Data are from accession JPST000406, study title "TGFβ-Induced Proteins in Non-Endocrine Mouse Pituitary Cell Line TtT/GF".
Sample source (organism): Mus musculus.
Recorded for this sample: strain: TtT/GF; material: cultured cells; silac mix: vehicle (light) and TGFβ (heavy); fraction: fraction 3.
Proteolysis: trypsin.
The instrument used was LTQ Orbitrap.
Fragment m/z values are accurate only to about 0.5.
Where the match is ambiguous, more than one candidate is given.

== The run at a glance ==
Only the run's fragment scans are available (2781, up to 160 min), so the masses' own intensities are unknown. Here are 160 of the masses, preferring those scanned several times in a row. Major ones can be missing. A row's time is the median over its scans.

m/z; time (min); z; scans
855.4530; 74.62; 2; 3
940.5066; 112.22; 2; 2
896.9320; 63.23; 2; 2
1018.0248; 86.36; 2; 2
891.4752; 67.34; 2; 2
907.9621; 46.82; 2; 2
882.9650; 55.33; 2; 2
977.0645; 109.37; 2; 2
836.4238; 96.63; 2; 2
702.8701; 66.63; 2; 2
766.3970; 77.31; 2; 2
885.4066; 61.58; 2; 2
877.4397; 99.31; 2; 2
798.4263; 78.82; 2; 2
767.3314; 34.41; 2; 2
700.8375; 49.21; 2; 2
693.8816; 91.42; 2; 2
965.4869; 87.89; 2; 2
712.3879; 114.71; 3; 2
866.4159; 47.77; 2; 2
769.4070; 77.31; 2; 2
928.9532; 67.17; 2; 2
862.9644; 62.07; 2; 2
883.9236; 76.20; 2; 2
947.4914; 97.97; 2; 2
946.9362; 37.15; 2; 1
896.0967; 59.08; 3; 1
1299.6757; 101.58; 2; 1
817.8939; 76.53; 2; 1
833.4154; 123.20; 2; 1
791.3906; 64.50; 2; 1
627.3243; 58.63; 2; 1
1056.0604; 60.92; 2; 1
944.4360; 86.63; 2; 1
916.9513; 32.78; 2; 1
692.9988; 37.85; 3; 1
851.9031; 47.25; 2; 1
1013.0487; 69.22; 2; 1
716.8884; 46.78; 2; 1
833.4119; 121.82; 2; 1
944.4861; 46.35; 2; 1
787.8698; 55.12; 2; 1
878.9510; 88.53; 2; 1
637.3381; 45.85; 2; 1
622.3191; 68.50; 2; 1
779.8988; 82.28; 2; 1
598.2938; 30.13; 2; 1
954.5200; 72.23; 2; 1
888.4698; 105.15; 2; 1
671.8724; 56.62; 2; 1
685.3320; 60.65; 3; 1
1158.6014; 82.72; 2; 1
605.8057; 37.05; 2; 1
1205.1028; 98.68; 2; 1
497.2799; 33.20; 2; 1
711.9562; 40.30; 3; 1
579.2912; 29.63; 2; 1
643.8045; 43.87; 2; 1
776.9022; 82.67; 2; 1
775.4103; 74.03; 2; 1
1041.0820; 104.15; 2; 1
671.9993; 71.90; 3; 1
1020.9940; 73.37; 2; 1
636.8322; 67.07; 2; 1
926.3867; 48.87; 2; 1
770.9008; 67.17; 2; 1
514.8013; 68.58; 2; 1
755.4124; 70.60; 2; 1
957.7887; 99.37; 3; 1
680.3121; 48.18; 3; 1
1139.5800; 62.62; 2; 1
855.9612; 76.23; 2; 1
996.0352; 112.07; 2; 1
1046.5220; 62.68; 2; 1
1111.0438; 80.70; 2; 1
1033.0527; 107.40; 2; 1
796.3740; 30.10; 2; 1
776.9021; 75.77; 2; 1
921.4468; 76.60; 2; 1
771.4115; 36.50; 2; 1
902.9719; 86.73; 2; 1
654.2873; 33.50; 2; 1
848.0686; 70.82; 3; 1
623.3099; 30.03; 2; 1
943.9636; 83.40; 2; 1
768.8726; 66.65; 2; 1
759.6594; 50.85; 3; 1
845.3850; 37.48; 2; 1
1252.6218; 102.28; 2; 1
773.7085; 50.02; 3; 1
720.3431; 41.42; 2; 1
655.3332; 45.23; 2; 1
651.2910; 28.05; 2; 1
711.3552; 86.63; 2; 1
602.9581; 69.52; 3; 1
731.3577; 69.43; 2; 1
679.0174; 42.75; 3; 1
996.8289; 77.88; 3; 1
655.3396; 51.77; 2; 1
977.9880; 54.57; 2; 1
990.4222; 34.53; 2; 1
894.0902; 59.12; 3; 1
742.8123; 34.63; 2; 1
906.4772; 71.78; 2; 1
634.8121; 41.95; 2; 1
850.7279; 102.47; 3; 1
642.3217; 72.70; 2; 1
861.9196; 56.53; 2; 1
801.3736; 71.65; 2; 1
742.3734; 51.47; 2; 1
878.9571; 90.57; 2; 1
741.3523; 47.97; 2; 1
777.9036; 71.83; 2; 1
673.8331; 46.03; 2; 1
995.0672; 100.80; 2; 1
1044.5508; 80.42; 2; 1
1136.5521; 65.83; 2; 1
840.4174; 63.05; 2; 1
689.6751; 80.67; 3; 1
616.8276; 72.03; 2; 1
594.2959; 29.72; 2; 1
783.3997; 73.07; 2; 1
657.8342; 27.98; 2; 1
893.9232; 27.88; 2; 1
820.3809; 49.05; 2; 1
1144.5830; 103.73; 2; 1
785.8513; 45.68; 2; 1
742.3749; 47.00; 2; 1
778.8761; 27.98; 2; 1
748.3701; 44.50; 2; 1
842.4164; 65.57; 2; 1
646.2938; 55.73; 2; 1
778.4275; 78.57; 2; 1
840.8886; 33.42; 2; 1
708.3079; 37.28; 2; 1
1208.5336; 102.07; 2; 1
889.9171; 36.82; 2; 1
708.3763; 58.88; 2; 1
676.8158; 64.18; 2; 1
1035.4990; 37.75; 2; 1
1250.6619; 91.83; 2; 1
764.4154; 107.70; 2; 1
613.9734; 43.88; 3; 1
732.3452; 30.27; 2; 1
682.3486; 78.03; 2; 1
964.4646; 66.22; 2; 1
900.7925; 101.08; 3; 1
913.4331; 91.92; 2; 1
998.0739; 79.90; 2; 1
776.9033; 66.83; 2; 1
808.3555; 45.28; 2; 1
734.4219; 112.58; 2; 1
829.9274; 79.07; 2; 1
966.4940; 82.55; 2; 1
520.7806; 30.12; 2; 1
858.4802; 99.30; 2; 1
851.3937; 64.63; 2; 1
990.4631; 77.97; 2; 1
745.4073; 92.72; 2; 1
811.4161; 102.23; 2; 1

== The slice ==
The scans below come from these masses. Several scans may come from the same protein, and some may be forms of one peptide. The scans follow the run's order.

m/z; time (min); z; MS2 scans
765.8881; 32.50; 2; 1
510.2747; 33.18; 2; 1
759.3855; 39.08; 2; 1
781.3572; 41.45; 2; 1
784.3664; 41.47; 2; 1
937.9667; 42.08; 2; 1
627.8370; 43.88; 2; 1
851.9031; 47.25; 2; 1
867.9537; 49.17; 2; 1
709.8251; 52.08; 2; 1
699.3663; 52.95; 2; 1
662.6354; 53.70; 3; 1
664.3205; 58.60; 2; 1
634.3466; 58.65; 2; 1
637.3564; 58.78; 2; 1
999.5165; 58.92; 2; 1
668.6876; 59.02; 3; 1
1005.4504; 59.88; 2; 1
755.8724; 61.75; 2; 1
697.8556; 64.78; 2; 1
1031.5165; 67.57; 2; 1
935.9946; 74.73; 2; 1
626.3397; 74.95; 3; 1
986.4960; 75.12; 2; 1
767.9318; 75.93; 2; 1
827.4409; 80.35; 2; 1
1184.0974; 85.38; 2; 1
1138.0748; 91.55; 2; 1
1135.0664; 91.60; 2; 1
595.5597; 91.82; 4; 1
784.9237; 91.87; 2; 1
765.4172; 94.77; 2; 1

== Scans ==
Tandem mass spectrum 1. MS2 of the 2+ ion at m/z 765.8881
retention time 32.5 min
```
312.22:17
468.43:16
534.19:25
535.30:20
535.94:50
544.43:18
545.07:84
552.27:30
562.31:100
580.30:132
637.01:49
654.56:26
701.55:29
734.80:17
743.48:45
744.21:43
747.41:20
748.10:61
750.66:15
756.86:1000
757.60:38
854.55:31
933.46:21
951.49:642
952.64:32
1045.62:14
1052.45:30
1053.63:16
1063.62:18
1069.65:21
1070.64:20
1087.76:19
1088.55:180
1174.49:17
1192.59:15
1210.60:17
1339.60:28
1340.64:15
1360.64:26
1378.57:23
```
First choice: EEAIHPSLGEESVK[+6.0201] (firm, 99%)
Source protein: Nestin (Nes, Q6P5H2)
Fragment ions: 654.56 = y6 | 854.55 = y8 | 951.49 = y9 | 1088.55 = y10 | 545.07 = y10++ | 637.01 = y12++ | 701.55 = y13++ | 580.30 = b5 | 1192.59 = b11 | 1378.57 = b13 | 933.46 = y9-H2O | 535.94 = y10-H2O++ | 562.31 = b5-H2O | 1360.64 = b13-H2O | 552.27 = a5 | 756.86 = p-H2O++ | 952.64 = y9 isotope

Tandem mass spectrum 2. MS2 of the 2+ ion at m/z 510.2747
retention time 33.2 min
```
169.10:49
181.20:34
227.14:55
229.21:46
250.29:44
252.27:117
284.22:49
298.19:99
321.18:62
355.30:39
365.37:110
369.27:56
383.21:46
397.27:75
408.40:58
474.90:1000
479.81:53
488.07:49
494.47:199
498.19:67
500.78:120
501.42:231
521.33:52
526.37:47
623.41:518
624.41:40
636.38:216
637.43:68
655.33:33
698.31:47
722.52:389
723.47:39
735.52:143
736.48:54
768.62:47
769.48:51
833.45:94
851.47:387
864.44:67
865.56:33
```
First choice: APEVEELAR[+6.0201] (firm, 99%)
Source protein: Nestin (Nes, Q6P5H2)
Fragment ions: 181.20 = y1 | 252.27 = y2 | 365.37 = y3 | 494.47 = y4 | 623.41 = y5 | 722.52 = y6 | 851.47 = y7 | 474.90 = y8++ | 169.10 = b2 | 298.19 = b3 | 397.27 = b4 | 526.37 = b5 | 655.33 = b6 | 833.45 = y7-H2O | 369.27 = a4 | 501.42 = p-H2O++ | 624.41 = y5 isotope | 723.47 = y6 isotope

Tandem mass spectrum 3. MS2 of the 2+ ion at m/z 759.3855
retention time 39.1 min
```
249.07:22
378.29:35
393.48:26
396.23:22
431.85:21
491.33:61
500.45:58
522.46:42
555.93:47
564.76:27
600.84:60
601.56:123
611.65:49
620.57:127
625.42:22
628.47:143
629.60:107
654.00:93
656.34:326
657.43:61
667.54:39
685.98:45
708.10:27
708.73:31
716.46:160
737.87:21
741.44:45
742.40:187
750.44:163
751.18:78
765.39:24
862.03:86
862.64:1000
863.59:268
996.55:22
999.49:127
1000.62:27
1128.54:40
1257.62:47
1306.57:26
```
First choice: FLEEHPGGEEVLR[+6.0201] (firm, 99%)
Source protein: Cytochrome b5 (Cyb5a, P56395)
Fragment ions: 393.48 = y3 | 522.46 = y4 | 765.39 = y7 | 862.64 = y8 | 431.85 = y8++ | 999.49 = y9 | 500.45 = y9++ | 1128.54 = y10 | 564.76 = y10++ | 1257.62 = y11 | 685.98 = y12++ | 656.34 = b5 | 996.55 = b9 | 555.93 = y10-H2O++ | 620.57 = y11-H2O++ | 750.44 = p-H2O++ | 657.43 = b5 isotope | 863.59 = y8 isotope | 1000.62 = y9 isotope

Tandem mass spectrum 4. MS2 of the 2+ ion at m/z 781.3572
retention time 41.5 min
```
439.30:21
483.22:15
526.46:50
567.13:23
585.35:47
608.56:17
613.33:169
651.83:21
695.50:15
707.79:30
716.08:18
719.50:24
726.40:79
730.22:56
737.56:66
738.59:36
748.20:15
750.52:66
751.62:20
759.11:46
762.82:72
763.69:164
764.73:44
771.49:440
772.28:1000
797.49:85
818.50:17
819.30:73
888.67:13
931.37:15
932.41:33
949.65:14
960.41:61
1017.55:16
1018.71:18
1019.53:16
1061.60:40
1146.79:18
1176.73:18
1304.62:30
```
First choice: QEQDTYALSSYTR (firm, 99%)
Source protein: Acetyl-CoA acetyltransferase, mitochondrial (Acat1, Q8QZT1)
Fragment ions: 439.30 = y3 | 526.46 = y4 | 613.33 = y5 | 726.40 = y6 | 797.49 = y7 | 960.41 = y8 | 1061.60 = y9 | 1304.62 = y11 | 483.22 = b4-H2O | 585.35 = b5-NH3 | 819.30 = b7-NH3 | 932.41 = b8-NH3 | 772.28 = p-H2O++

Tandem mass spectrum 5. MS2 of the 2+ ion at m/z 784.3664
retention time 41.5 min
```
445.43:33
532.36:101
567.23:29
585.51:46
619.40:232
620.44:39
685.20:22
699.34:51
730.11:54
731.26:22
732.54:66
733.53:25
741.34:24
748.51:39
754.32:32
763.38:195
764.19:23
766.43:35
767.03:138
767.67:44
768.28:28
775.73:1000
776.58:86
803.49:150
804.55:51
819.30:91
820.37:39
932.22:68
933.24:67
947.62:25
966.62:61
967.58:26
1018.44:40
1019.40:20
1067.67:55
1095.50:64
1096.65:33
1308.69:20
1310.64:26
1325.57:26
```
Compared with scan 4, this peptide measures about 6.02 Da heavier. Shifted by that mass: that scan's y3 to 445.43, y4 to 532.36, y5 to 619.40, y6 to 732.54, y7 to 803.49.
First choice: QEQDTYALSSYTR[+6.0201] (firm, 99%)
Source protein: Acetyl-CoA acetyltransferase, mitochondrial (Acat1, Q8QZT1)
Fragment ions: 445.43 = y3 | 532.36 = y4 | 619.40 = y5 | 732.54 = y6 | 803.49 = y7 | 966.62 = y8 | 1067.67 = y9 | 1310.64 = y11 | 748.51 = b6-NH3 | 819.30 = b7-NH3 | 1018.44 = b9-H2O | 775.73 = p-H2O++ | 620.44 = y5 isotope | 733.53 = y6 isotope | 804.55 = y7 isotope | 820.37 = b7-NH3 isotope | 967.58 = y8 isotope | 1019.40 = b9-H2O isotope

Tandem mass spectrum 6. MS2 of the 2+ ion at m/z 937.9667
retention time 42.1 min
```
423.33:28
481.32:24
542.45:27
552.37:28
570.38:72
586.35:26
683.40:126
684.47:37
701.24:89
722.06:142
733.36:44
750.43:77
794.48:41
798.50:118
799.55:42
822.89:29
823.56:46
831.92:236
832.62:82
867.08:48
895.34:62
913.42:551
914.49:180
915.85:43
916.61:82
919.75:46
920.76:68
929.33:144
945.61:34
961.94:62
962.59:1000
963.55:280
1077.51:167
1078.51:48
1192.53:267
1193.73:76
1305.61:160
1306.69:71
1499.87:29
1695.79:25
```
First choice: IVYGHLDDPANQEIER[+6.0201] (firm, 99%)
Source protein: Aconitate hydratase, mitochondrial (Aco2, Q99KI0)
Fragment ions: 423.33 = y3 | 794.48 = y6 | 962.59 = y8 | 1077.51 = y9 | 1192.53 = y10 | 1305.61 = y11 | 722.06 = y12++ | 750.43 = y13++ | 831.92 = y14++ | 570.38 = b5 | 683.40 = b6 | 798.50 = b7 | 913.42 = b8 | 945.61 = y8-NH3 | 822.89 = y14-H2O++ | 895.34 = b8-H2O | 542.45 = a5 | 684.47 = b6 isotope | 799.55 = b7 isotope | 914.49 = b8 isotope | 963.55 = y8 isotope | 1078.51 = y9 isotope | 1193.73 = y10 isotope

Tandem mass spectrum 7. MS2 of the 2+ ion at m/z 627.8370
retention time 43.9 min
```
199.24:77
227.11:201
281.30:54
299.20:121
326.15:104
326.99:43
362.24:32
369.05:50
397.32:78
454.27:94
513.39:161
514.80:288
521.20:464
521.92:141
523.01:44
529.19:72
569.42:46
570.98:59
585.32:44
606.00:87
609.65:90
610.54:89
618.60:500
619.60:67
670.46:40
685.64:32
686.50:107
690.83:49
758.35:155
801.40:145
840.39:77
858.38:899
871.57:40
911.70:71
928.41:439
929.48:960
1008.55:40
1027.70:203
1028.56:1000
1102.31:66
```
First choice: ILVAGDTMDSVK[+6.0201] (firm, 99%)
Source protein: AP-2 complex subunit alpha-2 (Ap2a2, P17427)
Fragment ions: 585.32 = y5 | 686.50 = y6 | 858.38 = y8 | 929.48 = y9 | 1028.56 = y10 | 514.80 = y10++ | 227.11 = b2 | 326.15 = b3 | 397.32 = b4 | 569.42 = b6 | 670.46 = b7 | 840.39 = y8-H2O | 199.24 = a2 | 454.27 = y4 or b5 | 801.40 = y7 or b8 | 618.60 = p-H2O++

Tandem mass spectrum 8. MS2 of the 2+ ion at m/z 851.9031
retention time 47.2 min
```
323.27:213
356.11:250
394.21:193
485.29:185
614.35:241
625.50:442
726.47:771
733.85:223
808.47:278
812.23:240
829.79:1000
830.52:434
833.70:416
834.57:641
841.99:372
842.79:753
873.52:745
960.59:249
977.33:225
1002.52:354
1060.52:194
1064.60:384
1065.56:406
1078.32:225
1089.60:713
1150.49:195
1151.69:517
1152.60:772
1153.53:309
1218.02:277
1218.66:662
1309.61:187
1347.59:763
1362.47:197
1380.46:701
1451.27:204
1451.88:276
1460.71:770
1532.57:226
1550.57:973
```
First choice: NQLEESEFTC[+57.0215]AAAVK[+6.0201] (firm, 99%)
Source protein: Unconventional myosin-XVIIIa (Myo18a, Q9JMH9)
Fragment ions: 323.27 = y3 | 394.21 = y4 | 625.50 = y6 | 726.47 = y7 | 873.52 = y8 | 1002.52 = y9 | 1089.60 = y10 | 1218.66 = y11 | 1347.59 = y12 | 1460.71 = y13 | 356.11 = b3 | 485.29 = b4 | 614.35 = b5 | 830.52 = b7 | 977.33 = b8 | 1078.32 = b9 | 1309.61 = b11 | 1380.46 = b12 | 1451.88 = b13 | 1550.57 = b14 | 812.23 = b7-H2O | 960.59 = b8-NH3 | 1060.52 = b9-H2O | 1362.47 = b12-H2O | 1532.57 = b14-H2O | 842.79 = p-H2O++

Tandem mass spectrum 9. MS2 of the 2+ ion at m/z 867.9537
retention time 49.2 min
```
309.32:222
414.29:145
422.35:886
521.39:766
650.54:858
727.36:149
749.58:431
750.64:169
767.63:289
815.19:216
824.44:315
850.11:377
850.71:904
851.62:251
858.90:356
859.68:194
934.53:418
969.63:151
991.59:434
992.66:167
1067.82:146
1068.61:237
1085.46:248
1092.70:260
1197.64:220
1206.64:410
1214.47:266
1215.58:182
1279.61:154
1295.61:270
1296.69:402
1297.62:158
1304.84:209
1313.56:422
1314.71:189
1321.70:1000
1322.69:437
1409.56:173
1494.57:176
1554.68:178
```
First choice: SNLVDNTNQVEVLQR[+6.0201] (firm, 99%)
Source protein: ATP-dependent RNA helicase DDX19A (Ddx19a, Q61655)
Fragment ions: 309.32 = y2 | 422.35 = y3 | 521.39 = y4 | 650.54 = y5 | 749.58 = y6 | 991.59 = y8 | 1092.70 = y9 | 1206.64 = y10 | 1321.70 = y11 | 767.63 = y13++ | 824.44 = y14++ | 414.29 = b4 | 1085.46 = b10 | 1214.47 = b11 | 1313.56 = b12 | 1554.68 = b14 | 727.36 = b7-NH3 | 969.63 = b9-NH3 | 1068.61 = b10-NH3 | 1197.64 = b11-NH3 | 1295.61 = b12-H2O | 858.90 = p-H2O++ | 750.64 = y6 isotope | 992.66 = y8 isotope | 1215.58 = b11 isotope | 1314.71 = b12 isotope | 1322.69 = y11 isotope

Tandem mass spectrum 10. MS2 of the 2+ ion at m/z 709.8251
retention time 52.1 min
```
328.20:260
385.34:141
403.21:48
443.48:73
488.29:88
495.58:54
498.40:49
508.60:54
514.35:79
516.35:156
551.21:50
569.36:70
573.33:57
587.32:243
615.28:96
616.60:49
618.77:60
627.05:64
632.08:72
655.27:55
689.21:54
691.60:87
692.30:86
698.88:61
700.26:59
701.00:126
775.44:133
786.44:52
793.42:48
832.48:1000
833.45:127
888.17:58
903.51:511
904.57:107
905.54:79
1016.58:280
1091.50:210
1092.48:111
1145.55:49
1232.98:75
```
First choice: WSELAGC[+57.0215]TADFR[+6.0201] (firm, 99%)
Source protein: Vesicular integral-membrane protein VIP36 (Lman2, Q9DBH5)
Fragment ions: 328.20 = y2 | 514.35 = y4 | 615.28 = y5 | 775.44 = y6 | 832.48 = y7 | 903.51 = y8 | 1016.58 = y9 | 1145.55 = y10 | 573.33 = y10++ | 403.21 = b3 | 516.35 = b4 | 587.32 = b5 | 1091.50 = b10 | 385.34 = b3-H2O | 498.40 = b4-H2O | 569.36 = b5-H2O | 786.44 = b7-H2O | 488.29 = a4 | 701.00 = p-H2O++ | 833.45 = y7 isotope | 904.57 = y8 isotope | 1092.48 = b10 isotope

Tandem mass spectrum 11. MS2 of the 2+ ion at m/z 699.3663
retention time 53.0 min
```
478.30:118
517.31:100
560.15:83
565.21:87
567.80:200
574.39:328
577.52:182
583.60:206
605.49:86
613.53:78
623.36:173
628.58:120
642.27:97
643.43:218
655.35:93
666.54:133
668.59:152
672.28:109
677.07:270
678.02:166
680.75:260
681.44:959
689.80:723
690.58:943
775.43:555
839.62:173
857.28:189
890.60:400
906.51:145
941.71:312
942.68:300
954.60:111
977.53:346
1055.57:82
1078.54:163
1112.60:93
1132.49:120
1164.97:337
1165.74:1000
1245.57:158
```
First choice: TMSTSDPAEVLIK[+6.0201] (firm, 99%)
Source protein: Protein LYRIC (Mtdh, Q80WJ7)
Fragment ions: 478.30 = y4 | 775.43 = y7 | 890.60 = y8 | 977.53 = y9 | 1078.54 = y10 | 1165.74 = y11 | 583.60 = y11++ | 623.36 = b6 | 1132.49 = b11 | 1245.57 = b12 | 690.58 = p-H2O++

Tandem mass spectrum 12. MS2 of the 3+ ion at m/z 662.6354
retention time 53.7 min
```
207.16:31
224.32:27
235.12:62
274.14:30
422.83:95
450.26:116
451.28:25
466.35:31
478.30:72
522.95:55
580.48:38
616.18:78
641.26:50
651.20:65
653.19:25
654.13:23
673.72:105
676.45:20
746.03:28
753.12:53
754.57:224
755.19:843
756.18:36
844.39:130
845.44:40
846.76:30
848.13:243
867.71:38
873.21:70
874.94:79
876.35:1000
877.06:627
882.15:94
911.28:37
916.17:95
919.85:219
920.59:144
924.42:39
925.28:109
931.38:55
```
First choice: FSGWYDADLSPAGHEEAK[+6.0201] (firm, 99%)
Source protein: Phosphoglycerate mutase 1 (Pgam1, Q9DBJ1)
Fragment ions: 676.45 = y6 | 844.39 = y8 | 422.83 = y8++ | 931.38 = y9 | 466.35 = y9++ | 522.95 = y10++ | 580.48 = y11++ | 673.72 = y13++ | 755.19 = y14++ | 848.13 = y15++ | 876.35 = y16++ | 919.85 = y17++ | 235.12 = b2 | 478.30 = b4 | 641.26 = b5 | 882.15 = b16++ | 274.14 = b3-H2O | 924.42 = b8-H2O | 450.26 = a4 | 845.44 = y8 isotope

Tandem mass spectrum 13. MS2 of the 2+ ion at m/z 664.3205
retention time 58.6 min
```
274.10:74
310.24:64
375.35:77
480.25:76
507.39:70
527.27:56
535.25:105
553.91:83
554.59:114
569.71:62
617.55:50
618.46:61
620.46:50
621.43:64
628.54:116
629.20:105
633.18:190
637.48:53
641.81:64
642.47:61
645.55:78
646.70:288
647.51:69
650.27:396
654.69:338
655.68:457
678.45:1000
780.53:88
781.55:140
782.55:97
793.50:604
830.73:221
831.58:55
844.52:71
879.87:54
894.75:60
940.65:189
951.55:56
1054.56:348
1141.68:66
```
First choice: WSNFDPTGLER[+6.0201] (firm, 99%)
Source protein: ATPase family AAA domain-containing protein 3A (Atad3a, Q925I1)
Fragment ions: 310.24 = y2 | 480.25 = y4 | 678.45 = y6 | 793.50 = y7 | 940.65 = y8 | 1054.56 = y9 | 1141.68 = y10 | 274.10 = b2 | 535.25 = b4 | 650.27 = b5 | 633.18 = b5-NH3 | 507.39 = a4 | 655.68 = p-H2O++

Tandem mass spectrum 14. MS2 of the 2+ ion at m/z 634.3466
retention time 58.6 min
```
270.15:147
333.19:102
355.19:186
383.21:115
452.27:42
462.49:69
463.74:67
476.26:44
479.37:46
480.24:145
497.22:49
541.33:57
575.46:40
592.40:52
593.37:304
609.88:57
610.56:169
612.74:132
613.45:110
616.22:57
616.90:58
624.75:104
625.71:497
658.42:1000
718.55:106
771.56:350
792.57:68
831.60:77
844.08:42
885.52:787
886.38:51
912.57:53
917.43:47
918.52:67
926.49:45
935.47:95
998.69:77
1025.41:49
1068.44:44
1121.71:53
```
First choice: GPDINLPEVSVK (firm, 99%)
Source protein: AHNAK nucleoprotein (Ahnak, E9Q616)
Fragment ions: 333.19 = y3 | 658.42 = y6 | 771.56 = y7 | 885.52 = y8 | 998.69 = y9 | 270.15 = b3 | 383.21 = b4 | 497.22 = b5 | 610.56 = b6 | 935.47 = b9 | 1121.71 = b11 | 479.37 = b5-H2O | 480.24 = b5-NH3 | 592.40 = b6-H2O | 593.37 = b6-NH3 | 917.43 = b9-H2O | 918.52 = b9-NH3 | 355.19 = a4 | 625.71 = p-H2O++ | 886.38 = y8 isotope

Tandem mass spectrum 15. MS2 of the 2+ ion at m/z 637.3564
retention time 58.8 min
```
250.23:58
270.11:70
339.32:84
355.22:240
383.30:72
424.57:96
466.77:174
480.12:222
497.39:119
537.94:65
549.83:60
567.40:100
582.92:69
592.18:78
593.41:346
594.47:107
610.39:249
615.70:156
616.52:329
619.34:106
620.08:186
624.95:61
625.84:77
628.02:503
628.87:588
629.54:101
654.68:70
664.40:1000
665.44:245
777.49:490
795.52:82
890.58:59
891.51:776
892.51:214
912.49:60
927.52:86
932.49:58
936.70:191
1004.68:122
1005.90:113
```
Compared with scan 14, this peptide measures about 6.02 Da heavier. Shared peaks include that scan's b3, b4, b5 and b6. Moved by the same mass: that scan's y3 to 339.32, y6 to 664.40, y7 to 777.49, y8 to 891.51, y9 to 1004.68.
First choice: GPDINLPEVSVK[+6.0201] (firm, 99%)
Source protein: AHNAK nucleoprotein (Ahnak, E9Q616)
Fragment ions: 339.32 = y3 | 567.40 = y5 | 664.40 = y6 | 777.49 = y7 | 891.51 = y8 | 1004.68 = y9 | 270.11 = b3 | 383.30 = b4 | 497.39 = b5 | 610.39 = b6 | 480.12 = b5-NH3 | 355.22 = a4 | 628.02 = p-H2O++ | 665.44 = y6 isotope | 892.51 = y8 isotope

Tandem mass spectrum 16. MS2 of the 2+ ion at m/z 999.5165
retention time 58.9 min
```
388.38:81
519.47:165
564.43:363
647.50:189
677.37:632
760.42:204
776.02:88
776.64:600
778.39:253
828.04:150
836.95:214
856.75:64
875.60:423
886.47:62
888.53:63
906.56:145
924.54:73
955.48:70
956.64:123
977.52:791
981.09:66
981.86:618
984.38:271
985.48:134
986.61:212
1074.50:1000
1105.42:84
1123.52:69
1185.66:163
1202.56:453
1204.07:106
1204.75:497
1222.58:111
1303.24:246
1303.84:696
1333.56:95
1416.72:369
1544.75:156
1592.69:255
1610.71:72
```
First choice: EPVQQLTQAQVEQMQLK (firm, 99%)
Source protein: Spermidine synthase (Srm, Q64674)
Fragment ions: 388.38 = y3 | 519.47 = y4 | 647.50 = y5 | 776.64 = y6 | 875.60 = y7 | 1074.50 = y9 | 1202.56 = y10 | 1303.84 = y11 | 1416.72 = y12 | 1544.75 = y13 | 836.95 = y14++ | 886.47 = y15++ | 924.54 = b8 | 1123.52 = b10 | 1222.58 = b11 | 1610.71 = b14 | 986.61 = y8-NH3 | 1185.66 = y10-NH3 | 828.04 = y14-H2O++ | 564.43 = b5-H2O | 677.37 = b6-H2O | 778.39 = b7-H2O | 906.56 = b8-H2O | 977.52 = b9-H2O | 1105.42 = b10-H2O | 1204.75 = b11-H2O | 1333.56 = b12-H2O | 1592.69 = b14-H2O

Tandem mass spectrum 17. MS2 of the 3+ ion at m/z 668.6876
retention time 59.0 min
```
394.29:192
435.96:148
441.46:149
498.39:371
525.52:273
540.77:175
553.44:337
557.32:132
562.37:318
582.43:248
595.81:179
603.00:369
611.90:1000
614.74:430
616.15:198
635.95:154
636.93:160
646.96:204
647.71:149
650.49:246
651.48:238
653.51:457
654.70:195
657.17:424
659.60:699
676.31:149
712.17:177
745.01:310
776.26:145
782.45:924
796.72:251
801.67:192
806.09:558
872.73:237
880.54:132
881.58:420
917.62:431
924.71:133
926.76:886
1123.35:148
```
Relative to scan 16, the neutral mass is about 6.02 Da heavier. The peaks in common include scan 16's b8. Moved by the same mass: that scan's y3 to 394.29, y4 to 525.52, y5 to 653.51, y6 to 782.45, y7 to 881.58.
First choice: EPVQQLTQAQVEQMQLK[+6.0201] (firm, 99%)
Source protein: Spermidine synthase (Srm, Q64674)
Fragment ions: 394.29 = y3 | 525.52 = y4 | 653.51 = y5 | 782.45 = y6 | 881.58 = y7 | 441.46 = y7++ | 540.77 = y9++ | 712.17 = y12++ | 776.26 = y13++ | 582.43 = b5 | 796.72 = b7 | 924.71 = b8 | 498.39 = b9++ | 562.37 = b10++ | 611.90 = b11++ | 676.31 = b12++ | 806.09 = b14++ | 926.76 = b16++ | 553.44 = b10-H2O++ | 603.00 = b11-H2O++ | 917.62 = b16-H2O++ | 654.70 = y5 isotope

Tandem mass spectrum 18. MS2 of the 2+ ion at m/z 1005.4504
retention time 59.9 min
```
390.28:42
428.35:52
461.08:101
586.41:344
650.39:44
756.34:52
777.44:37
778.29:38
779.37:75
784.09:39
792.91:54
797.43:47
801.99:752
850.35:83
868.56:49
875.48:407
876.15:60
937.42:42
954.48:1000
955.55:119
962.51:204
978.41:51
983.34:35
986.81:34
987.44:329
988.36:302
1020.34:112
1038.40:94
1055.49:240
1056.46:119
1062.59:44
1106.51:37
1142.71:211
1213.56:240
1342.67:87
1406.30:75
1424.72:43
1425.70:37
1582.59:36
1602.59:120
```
First choice: EMFPYEASTPTGISASC[+57.0215]R[+6.0201] (firm, 99%)
Source protein: Lamina-associated polypeptide 2, isoforms beta/delta/epsilon/gamma (Tmpo, Q61029)
Fragment ions: 428.35 = y3 | 586.41 = y5 | 756.34 = y7 | 954.48 = y9 | 1055.49 = y10 | 1142.71 = y11 | 1213.56 = y12 | 1342.67 = y13 | 1602.59 = y15 | 801.99 = y15++ | 875.48 = y16++ | 797.43 = b6 | 868.56 = b7 | 1424.72 = b13 | 1582.59 = b15 | 792.91 = y15-H2O++ | 390.28 = b3-H2O | 650.39 = b5-H2O | 779.37 = b6-H2O | 850.35 = b7-H2O | 1038.40 = b9-H2O | 1425.70 = b13 isotope

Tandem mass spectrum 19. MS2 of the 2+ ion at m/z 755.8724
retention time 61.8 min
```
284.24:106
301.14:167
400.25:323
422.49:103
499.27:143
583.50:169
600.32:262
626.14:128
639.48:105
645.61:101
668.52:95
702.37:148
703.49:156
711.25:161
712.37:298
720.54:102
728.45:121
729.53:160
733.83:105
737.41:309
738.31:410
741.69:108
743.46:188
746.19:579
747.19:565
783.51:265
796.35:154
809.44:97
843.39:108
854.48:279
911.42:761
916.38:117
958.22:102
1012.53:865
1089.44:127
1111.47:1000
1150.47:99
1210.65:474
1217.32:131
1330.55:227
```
First choice: NWVVTGADDMQIR[+6.0201] (firm, 99%)
Source protein: Coatomer subunit beta' (Copb2, O55029)
Fragment ions: 668.52 = y5 | 783.51 = y6 | 854.48 = y7 | 911.42 = y8 | 1012.53 = y9 | 1111.47 = y10 | 1210.65 = y11 | 301.14 = b2 | 400.25 = b3 | 499.27 = b4 | 600.32 = b5 | 728.45 = b7 | 843.39 = b8 | 1089.44 = b10 | 1330.55 = b12 | 284.24 = b2-NH3

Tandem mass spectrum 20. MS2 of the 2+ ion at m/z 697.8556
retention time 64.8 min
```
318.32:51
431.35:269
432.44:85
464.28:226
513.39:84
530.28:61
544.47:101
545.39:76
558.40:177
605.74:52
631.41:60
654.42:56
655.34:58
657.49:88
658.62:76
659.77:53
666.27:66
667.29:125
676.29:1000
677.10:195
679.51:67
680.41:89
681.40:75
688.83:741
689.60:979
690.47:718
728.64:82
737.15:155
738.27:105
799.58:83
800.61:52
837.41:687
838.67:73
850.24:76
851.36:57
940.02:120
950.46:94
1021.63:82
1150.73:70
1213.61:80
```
First choice: LMEALFPEGPER[+6.0201] (firm, 99%)
Source protein: Rho guanine nucleotide exchange factor 2 (Arhgef2, Q60875)
Fragment ions: 464.28 = y4 | 837.41 = y7 | 950.46 = y8 | 1021.63 = y9 | 1150.73 = y10 | 558.40 = b5 | 530.28 = a5 | 688.83 = p-H2O++

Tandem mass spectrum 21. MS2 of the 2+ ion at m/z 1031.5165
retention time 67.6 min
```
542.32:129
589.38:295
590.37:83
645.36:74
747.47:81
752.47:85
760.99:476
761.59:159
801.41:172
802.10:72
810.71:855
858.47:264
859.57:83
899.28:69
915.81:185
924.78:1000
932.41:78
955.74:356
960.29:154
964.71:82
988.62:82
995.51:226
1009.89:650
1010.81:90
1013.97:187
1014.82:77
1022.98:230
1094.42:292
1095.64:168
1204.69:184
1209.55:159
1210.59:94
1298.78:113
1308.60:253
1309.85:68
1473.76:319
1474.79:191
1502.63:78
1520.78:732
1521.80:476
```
First choice: VDIDVPDVDVHGPDWHLK[+6.0201] (firm, 99%)
Source protein: AHNAK nucleoprotein (Ahnak, E9Q616)
Fragment ions: 589.38 = y4 | 801.41 = y6 | 858.47 = y7 | 995.51 = y8 | 1209.55 = y10 | 1308.60 = y11 | 1520.78 = y13 | 760.99 = y13++ | 810.71 = y14++ | 924.78 = y16++ | 542.32 = b5 | 1204.69 = b11 | 1473.76 = b14 | 955.74 = b17++ | 1502.63 = y13-H2O | 590.37 = y4 isotope | 859.57 = y7 isotope | 1210.59 = y10 isotope | 1474.79 = b14 isotope | 1521.80 = y13 isotope

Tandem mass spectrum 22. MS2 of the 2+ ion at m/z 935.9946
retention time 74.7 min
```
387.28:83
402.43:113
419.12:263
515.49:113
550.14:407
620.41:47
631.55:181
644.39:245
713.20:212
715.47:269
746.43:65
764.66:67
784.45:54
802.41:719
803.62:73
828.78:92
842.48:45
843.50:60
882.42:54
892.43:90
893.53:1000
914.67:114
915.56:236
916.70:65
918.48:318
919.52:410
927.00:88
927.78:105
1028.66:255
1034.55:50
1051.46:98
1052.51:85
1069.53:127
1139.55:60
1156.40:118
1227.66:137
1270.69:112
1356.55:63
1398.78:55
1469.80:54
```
First choice: TLEEQNQLLSAELGGLR (firm, 99%)
Source protein: Nestin (Nes, Q6P5H2)
Fragment ions: 402.43 = y4 | 515.49 = y5 | 644.39 = y6 | 802.41 = y8 | 915.56 = y9 | 1028.66 = y10 | 1270.69 = y12 | 1398.78 = y13 | 764.66 = y14++ | 843.50 = b7 | 1069.53 = b9 | 1227.66 = b11 | 1356.55 = b12 | 1469.80 = b13 | 784.45 = y8-H2O | 1051.46 = b9-H2O | 715.47 = y7 or b6 | 1156.40 = b10 or y11 | 927.00 = p-H2O++ | 916.70 = y9 isotope

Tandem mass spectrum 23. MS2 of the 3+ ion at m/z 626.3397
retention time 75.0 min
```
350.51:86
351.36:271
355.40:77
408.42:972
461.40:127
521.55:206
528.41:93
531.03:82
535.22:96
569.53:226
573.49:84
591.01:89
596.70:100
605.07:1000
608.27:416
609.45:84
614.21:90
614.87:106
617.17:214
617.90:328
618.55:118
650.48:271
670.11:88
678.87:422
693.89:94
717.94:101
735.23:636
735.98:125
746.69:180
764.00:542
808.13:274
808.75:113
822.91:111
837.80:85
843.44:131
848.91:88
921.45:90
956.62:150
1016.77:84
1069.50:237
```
Relative to scan 22, the neutral mass is about 6.02 Da heavier. Recurring here: scan 22's b7 and b9. Moved by the same mass: that scan's y4 to 408.42, y5 to 521.55, y6 to 650.48, y8 to 808.75, y9 to 921.45.
First choice: TLEEQNQLLSAELGGLR[+6.0201] (good, 90%)
Source protein: Nestin (Nes, Q6P5H2)
Fragment ions: 351.36 = y3 | 408.42 = y4 | 521.55 = y5 | 650.48 = y6 | 808.75 = y8 | 921.45 = y9 | 461.40 = y9++ | 843.44 = b7 | 956.62 = b8 | 1069.50 = b9 | 678.87 = b12++ | 735.23 = b13++ | 764.00 = b14++ | 848.91 = b16++ | 670.11 = b12-H2O++

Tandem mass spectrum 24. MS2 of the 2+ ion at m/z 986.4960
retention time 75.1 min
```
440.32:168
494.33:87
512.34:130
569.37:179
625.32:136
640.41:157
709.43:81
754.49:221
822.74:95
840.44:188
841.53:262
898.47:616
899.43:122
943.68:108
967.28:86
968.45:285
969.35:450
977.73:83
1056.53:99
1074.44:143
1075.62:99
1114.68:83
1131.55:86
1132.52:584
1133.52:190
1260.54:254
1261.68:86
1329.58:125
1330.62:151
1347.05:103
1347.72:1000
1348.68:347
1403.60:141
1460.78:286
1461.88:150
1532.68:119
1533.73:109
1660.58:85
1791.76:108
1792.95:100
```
First choice: LGDLLISQFSGSNAEQMR[+6.0201] (firm, 99%)
Source protein: Rho guanine nucleotide exchange factor 2 (Arhgef2, Q60875)
Fragment ions: 440.32 = y3 | 569.37 = y4 | 640.41 = y5 | 754.49 = y6 | 841.53 = y7 | 898.47 = y8 | 1132.52 = y10 | 1260.54 = y11 | 1347.72 = y12 | 1460.78 = y13 | 512.34 = b5 | 625.32 = b6 | 840.44 = b8 | 1074.44 = b10 | 1131.55 = b11 | 1403.60 = b14 | 1532.68 = b15 | 1791.76 = b17 | 968.45 = y9-NH3 | 1329.58 = y12-H2O | 1330.62 = y12-NH3 | 494.33 = b5-H2O | 1056.53 = b10-H2O | 1114.68 = b11-NH3 or y10-H2O | 977.73 = p-H2O++ | 899.43 = y8 isotope | 1075.62 = b10 isotope | 1133.52 = y10 isotope | 1261.68 = y11 isotope | 1348.68 = y12 isotope | 1461.88 = y13 isotope | 1533.73 = b15 isotope | 1792.95 = b17 isotope

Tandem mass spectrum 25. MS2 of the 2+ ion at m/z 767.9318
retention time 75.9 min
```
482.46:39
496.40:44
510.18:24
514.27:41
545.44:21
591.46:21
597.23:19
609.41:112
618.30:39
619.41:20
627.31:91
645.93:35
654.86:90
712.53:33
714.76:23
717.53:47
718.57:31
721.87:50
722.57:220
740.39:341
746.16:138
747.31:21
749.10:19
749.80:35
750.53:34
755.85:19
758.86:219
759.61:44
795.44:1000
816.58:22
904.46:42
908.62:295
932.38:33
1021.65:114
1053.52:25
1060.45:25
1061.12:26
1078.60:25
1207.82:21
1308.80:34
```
First choice: LLTGELLPTDGMIR[+6.0201] (firm, 99%)
Source protein: ATP-binding cassette sub-family F member 2 (Abcf2, Q99LE6)
Fragment ions: 482.46 = y4 | 597.23 = y5 | 795.44 = y7 | 908.62 = y8 | 1021.65 = y9 | 1207.82 = y11 | 1308.80 = y12 | 654.86 = y12++ | 514.27 = b5 | 627.31 = b6 | 740.39 = b7 | 1053.52 = b10 | 496.40 = b5-H2O | 609.41 = b6-H2O | 722.57 = b7-H2O | 712.53 = a7 | 758.86 = p-H2O++

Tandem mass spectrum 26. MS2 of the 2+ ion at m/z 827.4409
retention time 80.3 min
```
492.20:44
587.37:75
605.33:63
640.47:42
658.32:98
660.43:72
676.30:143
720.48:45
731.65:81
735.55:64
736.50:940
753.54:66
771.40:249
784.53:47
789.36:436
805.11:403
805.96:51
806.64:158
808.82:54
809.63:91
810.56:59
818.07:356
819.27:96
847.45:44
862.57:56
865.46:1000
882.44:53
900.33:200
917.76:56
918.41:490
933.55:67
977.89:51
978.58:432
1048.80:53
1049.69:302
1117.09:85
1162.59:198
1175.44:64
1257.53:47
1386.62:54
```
First choice: ASSFVLALEPELESR[+6.0201] (firm, 99%)
Source protein: Dolichyl-diphosphooligosaccharide--protein glycosyltransferase subunit 1 (Rpn1, Q91YQ5)
Fragment ions: 736.50 = y6 | 865.46 = y7 | 978.58 = y8 | 1049.69 = y9 | 1162.59 = y10 | 605.33 = b6 | 676.30 = b7 | 789.36 = b8 | 918.41 = b9 | 1257.53 = b12 | 1386.62 = b13 | 847.45 = y7-H2O | 587.37 = b6-H2O | 658.32 = b7-H2O | 771.40 = b8-H2O | 900.33 = b9-H2O | 818.07 = p-H2O++

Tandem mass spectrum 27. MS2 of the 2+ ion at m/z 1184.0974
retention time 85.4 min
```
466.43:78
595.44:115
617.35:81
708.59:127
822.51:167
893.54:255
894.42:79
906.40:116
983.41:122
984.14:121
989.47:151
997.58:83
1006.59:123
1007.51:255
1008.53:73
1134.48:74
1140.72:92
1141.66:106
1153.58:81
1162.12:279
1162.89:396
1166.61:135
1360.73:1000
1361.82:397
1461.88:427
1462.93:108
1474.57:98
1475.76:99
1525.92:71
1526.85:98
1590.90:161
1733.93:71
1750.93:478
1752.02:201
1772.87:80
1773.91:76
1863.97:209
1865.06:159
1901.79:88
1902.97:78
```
First choice: YGALVIC[+57.0215]ETPEQIANLEEVGR[+6.0201] (firm, 99%)
Source protein: Elongation factor Ts, mitochondrial (Tsfm, Q9CZR8)
Fragment ions: 466.43 = y4 | 595.44 = y5 | 708.59 = y6 | 822.51 = y7 | 893.54 = y8 | 1006.59 = y9 | 1134.48 = y10 | 1360.73 = y12 | 1461.88 = y13 | 1590.90 = y14 | 1750.93 = y15 | 1863.97 = y16 | 617.35 = b6 | 906.40 = b8 | 1007.51 = b9 | 1772.87 = b16 | 1733.93 = y15-NH3 | 989.47 = b9-H2O | 894.42 = y8 isotope | 1008.53 = b9 isotope | 1361.82 = y12 isotope | 1462.93 = y13 isotope | 1752.02 = y15 isotope | 1773.91 = b16 isotope | 1865.06 = y16 isotope

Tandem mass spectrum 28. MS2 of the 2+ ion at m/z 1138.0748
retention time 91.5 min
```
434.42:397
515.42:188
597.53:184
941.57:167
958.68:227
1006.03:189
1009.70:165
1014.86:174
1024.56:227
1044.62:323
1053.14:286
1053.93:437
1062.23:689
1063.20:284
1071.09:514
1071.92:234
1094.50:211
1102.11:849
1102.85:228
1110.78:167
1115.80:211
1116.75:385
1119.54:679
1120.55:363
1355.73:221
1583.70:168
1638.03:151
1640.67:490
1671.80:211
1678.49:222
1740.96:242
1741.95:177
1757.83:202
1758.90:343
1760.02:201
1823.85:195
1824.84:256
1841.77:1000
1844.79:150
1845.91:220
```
First choice: VQFFIGDLC[+57.0215]NQQDLYPALK[+6.0201] (good, 90%)
Source protein: Sterol-4-alpha-carboxylate 3-dehydrogenase, decarboxylating (Nsdhl, Q9R1J0)
Fragment ions: 434.42 = y4 | 597.53 = y5 | 1355.73 = y11 | 1583.70 = y13 | 1640.67 = y14 | 1024.56 = y17++ | 1678.49 = b14 | 1841.77 = b15 | 1823.85 = b15-H2O | 1824.84 = b15-NH3

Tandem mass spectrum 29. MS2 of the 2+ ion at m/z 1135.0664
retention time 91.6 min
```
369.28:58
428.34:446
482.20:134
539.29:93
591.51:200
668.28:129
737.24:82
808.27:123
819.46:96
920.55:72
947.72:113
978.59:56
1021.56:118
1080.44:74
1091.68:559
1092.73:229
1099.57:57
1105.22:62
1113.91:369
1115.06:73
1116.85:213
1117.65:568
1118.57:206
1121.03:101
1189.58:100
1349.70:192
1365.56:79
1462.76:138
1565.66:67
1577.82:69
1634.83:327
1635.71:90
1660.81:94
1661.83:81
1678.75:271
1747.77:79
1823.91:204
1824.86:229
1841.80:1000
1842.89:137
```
Against scan 28, the neutral mass is about 6.02 Da lighter. The peaks in common include that scan's b14 and b15. Shifted by that mass: scan 28's y4 to 428.34, y5 to 591.51, y11 to 1349.70, y13 to 1577.82, y14 to 1634.83.
First choice: VQFFIGDLC[+57.0215]NQQDLYPALK (firm, 99%)
Source protein: Sterol-4-alpha-carboxylate 3-dehydrogenase, decarboxylating (Nsdhl, Q9R1J0)
Fragment ions: 428.34 = y4 | 591.51 = y5 | 819.46 = y7 | 947.72 = y8 | 1189.58 = y10 | 1349.70 = y11 | 1462.76 = y12 | 1577.82 = y13 | 1634.83 = y14 | 1747.77 = y15 | 1021.56 = y17++ | 920.55 = b8 | 1080.44 = b9 | 1565.66 = b13 | 1678.75 = b14 | 1841.80 = b15 | 1660.81 = b14-H2O | 1823.91 = b15-H2O | 1635.71 = y14 isotope | 1842.89 = b15 isotope

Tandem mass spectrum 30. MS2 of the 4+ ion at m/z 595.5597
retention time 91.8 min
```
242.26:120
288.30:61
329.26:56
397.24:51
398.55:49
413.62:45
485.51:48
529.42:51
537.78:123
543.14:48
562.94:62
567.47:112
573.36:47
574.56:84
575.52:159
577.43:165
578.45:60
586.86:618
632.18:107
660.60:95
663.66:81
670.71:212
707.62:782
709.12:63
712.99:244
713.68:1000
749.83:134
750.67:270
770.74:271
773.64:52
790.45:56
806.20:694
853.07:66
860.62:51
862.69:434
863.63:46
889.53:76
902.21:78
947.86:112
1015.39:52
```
First choice: LQEDGLLADVSHVIVDEVHER[+6.0201] (firm, 99%)
Source protein: ATP-dependent RNA helicase DHX29 (Dhx29, Q6PGC1)
Fragment ions: 790.45 = y6 | 889.53 = y7 | 413.62 = y10+++ | 663.66 = y11++ | 712.99 = y12++ | 770.74 = y13++ | 806.20 = y14++ | 537.78 = y14+++ | 862.69 = y15++ | 575.52 = y15+++ | 947.86 = y17++ | 632.18 = y17+++ | 670.71 = y18+++ | 242.26 = b2 | 543.14 = b5 | 853.07 = b16++ | 529.42 = y4-NH3 | 707.62 = y19-H2O+++

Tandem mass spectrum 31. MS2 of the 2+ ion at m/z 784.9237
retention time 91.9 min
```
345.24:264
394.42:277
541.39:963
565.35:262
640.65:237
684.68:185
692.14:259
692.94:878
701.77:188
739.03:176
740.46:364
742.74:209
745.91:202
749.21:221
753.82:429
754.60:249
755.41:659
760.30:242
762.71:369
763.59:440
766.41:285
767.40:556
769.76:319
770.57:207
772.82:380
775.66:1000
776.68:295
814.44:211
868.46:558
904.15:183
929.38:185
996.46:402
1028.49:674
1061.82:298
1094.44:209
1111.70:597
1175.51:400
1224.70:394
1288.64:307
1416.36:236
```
First choice: ALC[+57.0215]IDQLDVFLQK[+6.0201] (firm, 99%)
Source protein: RNA-binding protein 26 (Rbm26, Q6NZN0)
Fragment ions: 394.42 = y3 | 541.39 = y4 | 640.65 = y5 | 755.41 = y6 | 868.46 = y7 | 996.46 = y8 | 1111.70 = y9 | 1224.70 = y10 | 692.94 = y11++ | 345.24 = b3 | 814.44 = b7 | 929.38 = b8 | 1028.49 = b9 | 1175.51 = b10 | 1288.64 = b11 | 1094.44 = y9-NH3 | 775.66 = p-H2O++

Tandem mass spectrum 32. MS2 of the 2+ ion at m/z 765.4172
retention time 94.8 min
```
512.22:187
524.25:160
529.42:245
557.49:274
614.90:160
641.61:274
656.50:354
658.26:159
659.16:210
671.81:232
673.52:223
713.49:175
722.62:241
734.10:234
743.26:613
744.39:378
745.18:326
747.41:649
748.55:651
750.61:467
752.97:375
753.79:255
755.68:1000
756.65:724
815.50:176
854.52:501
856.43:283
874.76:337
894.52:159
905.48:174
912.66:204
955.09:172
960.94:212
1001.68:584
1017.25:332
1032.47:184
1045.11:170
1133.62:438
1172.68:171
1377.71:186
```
First choice: SVDNLFVVVQEFK[+6.0201] (firm, 99%)
Source protein: tRNA (guanine(6)-N(2))-methyltransferase THUMP3 (Thumpd3, P97770)
Fragment ions: 557.49 = y4 | 656.50 = y5 | 755.68 = y6 | 854.52 = y7 | 1001.68 = y8 | 614.90 = y10++ | 529.42 = b5 | 1377.71 = b12

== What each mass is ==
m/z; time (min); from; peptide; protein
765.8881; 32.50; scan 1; EEAIHPSLGEESVK[+6.0201]; Nes
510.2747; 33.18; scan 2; APEVEELAR[+6.0201]; Nes
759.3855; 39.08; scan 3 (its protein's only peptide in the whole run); FLEEHPGGEEVLR[+6.0201]; Cyb5a (rests on one peptide)
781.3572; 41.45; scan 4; QEQDTYALSSYTR; Acat1
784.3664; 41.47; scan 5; QEQDTYALSSYTR[+6.0201]; Acat1
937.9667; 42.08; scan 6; IVYGHLDDPANQEIER[+6.0201]; Aco2
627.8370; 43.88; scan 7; ILVAGDTMDSVK[+6.0201]; Ap2a2
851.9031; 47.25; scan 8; NQLEESEFTC[+57.0215]AAAVK[+6.0201]; Myo18a
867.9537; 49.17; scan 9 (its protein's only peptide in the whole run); SNLVDNTNQVEVLQR[+6.0201]; Ddx19a (rests on one peptide)
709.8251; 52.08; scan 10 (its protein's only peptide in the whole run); WSELAGC[+57.0215]TADFR[+6.0201]; Lman2 (rests on one peptide)
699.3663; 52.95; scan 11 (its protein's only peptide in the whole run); TMSTSDPAEVLIK[+6.0201]; Mtdh (rests on one peptide)
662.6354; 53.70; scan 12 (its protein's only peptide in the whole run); FSGWYDADLSPAGHEEAK[+6.0201]; Pgam1 (rests on one peptide)
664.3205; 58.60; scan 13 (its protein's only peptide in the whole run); WSNFDPTGLER[+6.0201]; Atad3a (rests on one peptide)
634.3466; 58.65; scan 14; GPDINLPEVSVK; Ahnak
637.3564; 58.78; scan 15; GPDINLPEVSVK[+6.0201]; Ahnak
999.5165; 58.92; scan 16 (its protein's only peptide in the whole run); EPVQQLTQAQVEQMQLK; Srm (rests on one peptide)
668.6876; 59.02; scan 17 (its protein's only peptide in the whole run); EPVQQLTQAQVEQMQLK[+6.0201]; Srm (rests on one peptide)
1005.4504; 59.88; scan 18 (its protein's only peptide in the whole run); EMFPYEASTPTGISASC[+57.0215]R[+6.0201]; Tmpo (rests on one peptide)
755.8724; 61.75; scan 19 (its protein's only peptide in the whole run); NWVVTGADDMQIR[+6.0201]; Copb2 (rests on one peptide)
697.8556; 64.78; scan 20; LMEALFPEGPER[+6.0201]; Arhgef2
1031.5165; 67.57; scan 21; VDIDVPDVDVHGPDWHLK[+6.0201]; Ahnak
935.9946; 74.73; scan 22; TLEEQNQLLSAELGGLR; Nes
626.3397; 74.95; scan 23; TLEEQNQLLSAELGGLR[+6.0201]; Nes
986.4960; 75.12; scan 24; LGDLLISQFSGSNAEQMR[+6.0201]; Arhgef2
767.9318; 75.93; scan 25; LLTGELLPTDGMIR[+6.0201]; Abcf2
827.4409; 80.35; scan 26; ASSFVLALEPELESR[+6.0201]; Rpn1
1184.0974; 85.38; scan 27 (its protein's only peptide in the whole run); YGALVIC[+57.0215]ETPEQIANLEEVGR[+6.0201]; Tsfm (rests on one peptide)
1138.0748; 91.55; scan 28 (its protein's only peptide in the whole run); VQFFIGDLC[+57.0215]NQQDLYPALK[+6.0201]; Nsdhl (rests on one peptide)
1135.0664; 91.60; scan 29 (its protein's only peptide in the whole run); VQFFIGDLC[+57.0215]NQQDLYPALK; Nsdhl (rests on one peptide)
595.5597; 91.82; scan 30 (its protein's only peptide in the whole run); LQEDGLLADVSHVIVDEVHER[+6.0201]; Dhx29 (rests on one peptide)
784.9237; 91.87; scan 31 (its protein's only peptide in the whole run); ALC[+57.0215]IDQLDVFLQK[+6.0201]; Rbm26 (rests on one peptide)
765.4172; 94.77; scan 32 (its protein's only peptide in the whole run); SVDNLFVVVQEFK[+6.0201]; Thumpd3 (rests on one peptide)

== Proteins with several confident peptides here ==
- Scans 1, 2, 22 and 23: 3 peptides of Nestin (Nes, Q6P5H2). These scans cover residues 28-44, 173-181 and 1374-1387 of its 1864 residues.
- Scans 14, 15 and 21: 2 peptides of AHNAK nucleoprotein (Ahnak, E9Q616). These scans cover residues 683-694 and 2606-2623 of its 5656 residues.
- Scans 20 and 24: 2 peptides of Rho guanine nucleotide exchange factor 2 (Arhgef2, Q60875). These scans cover residues 319-336 and 761-772 of its 985 residues.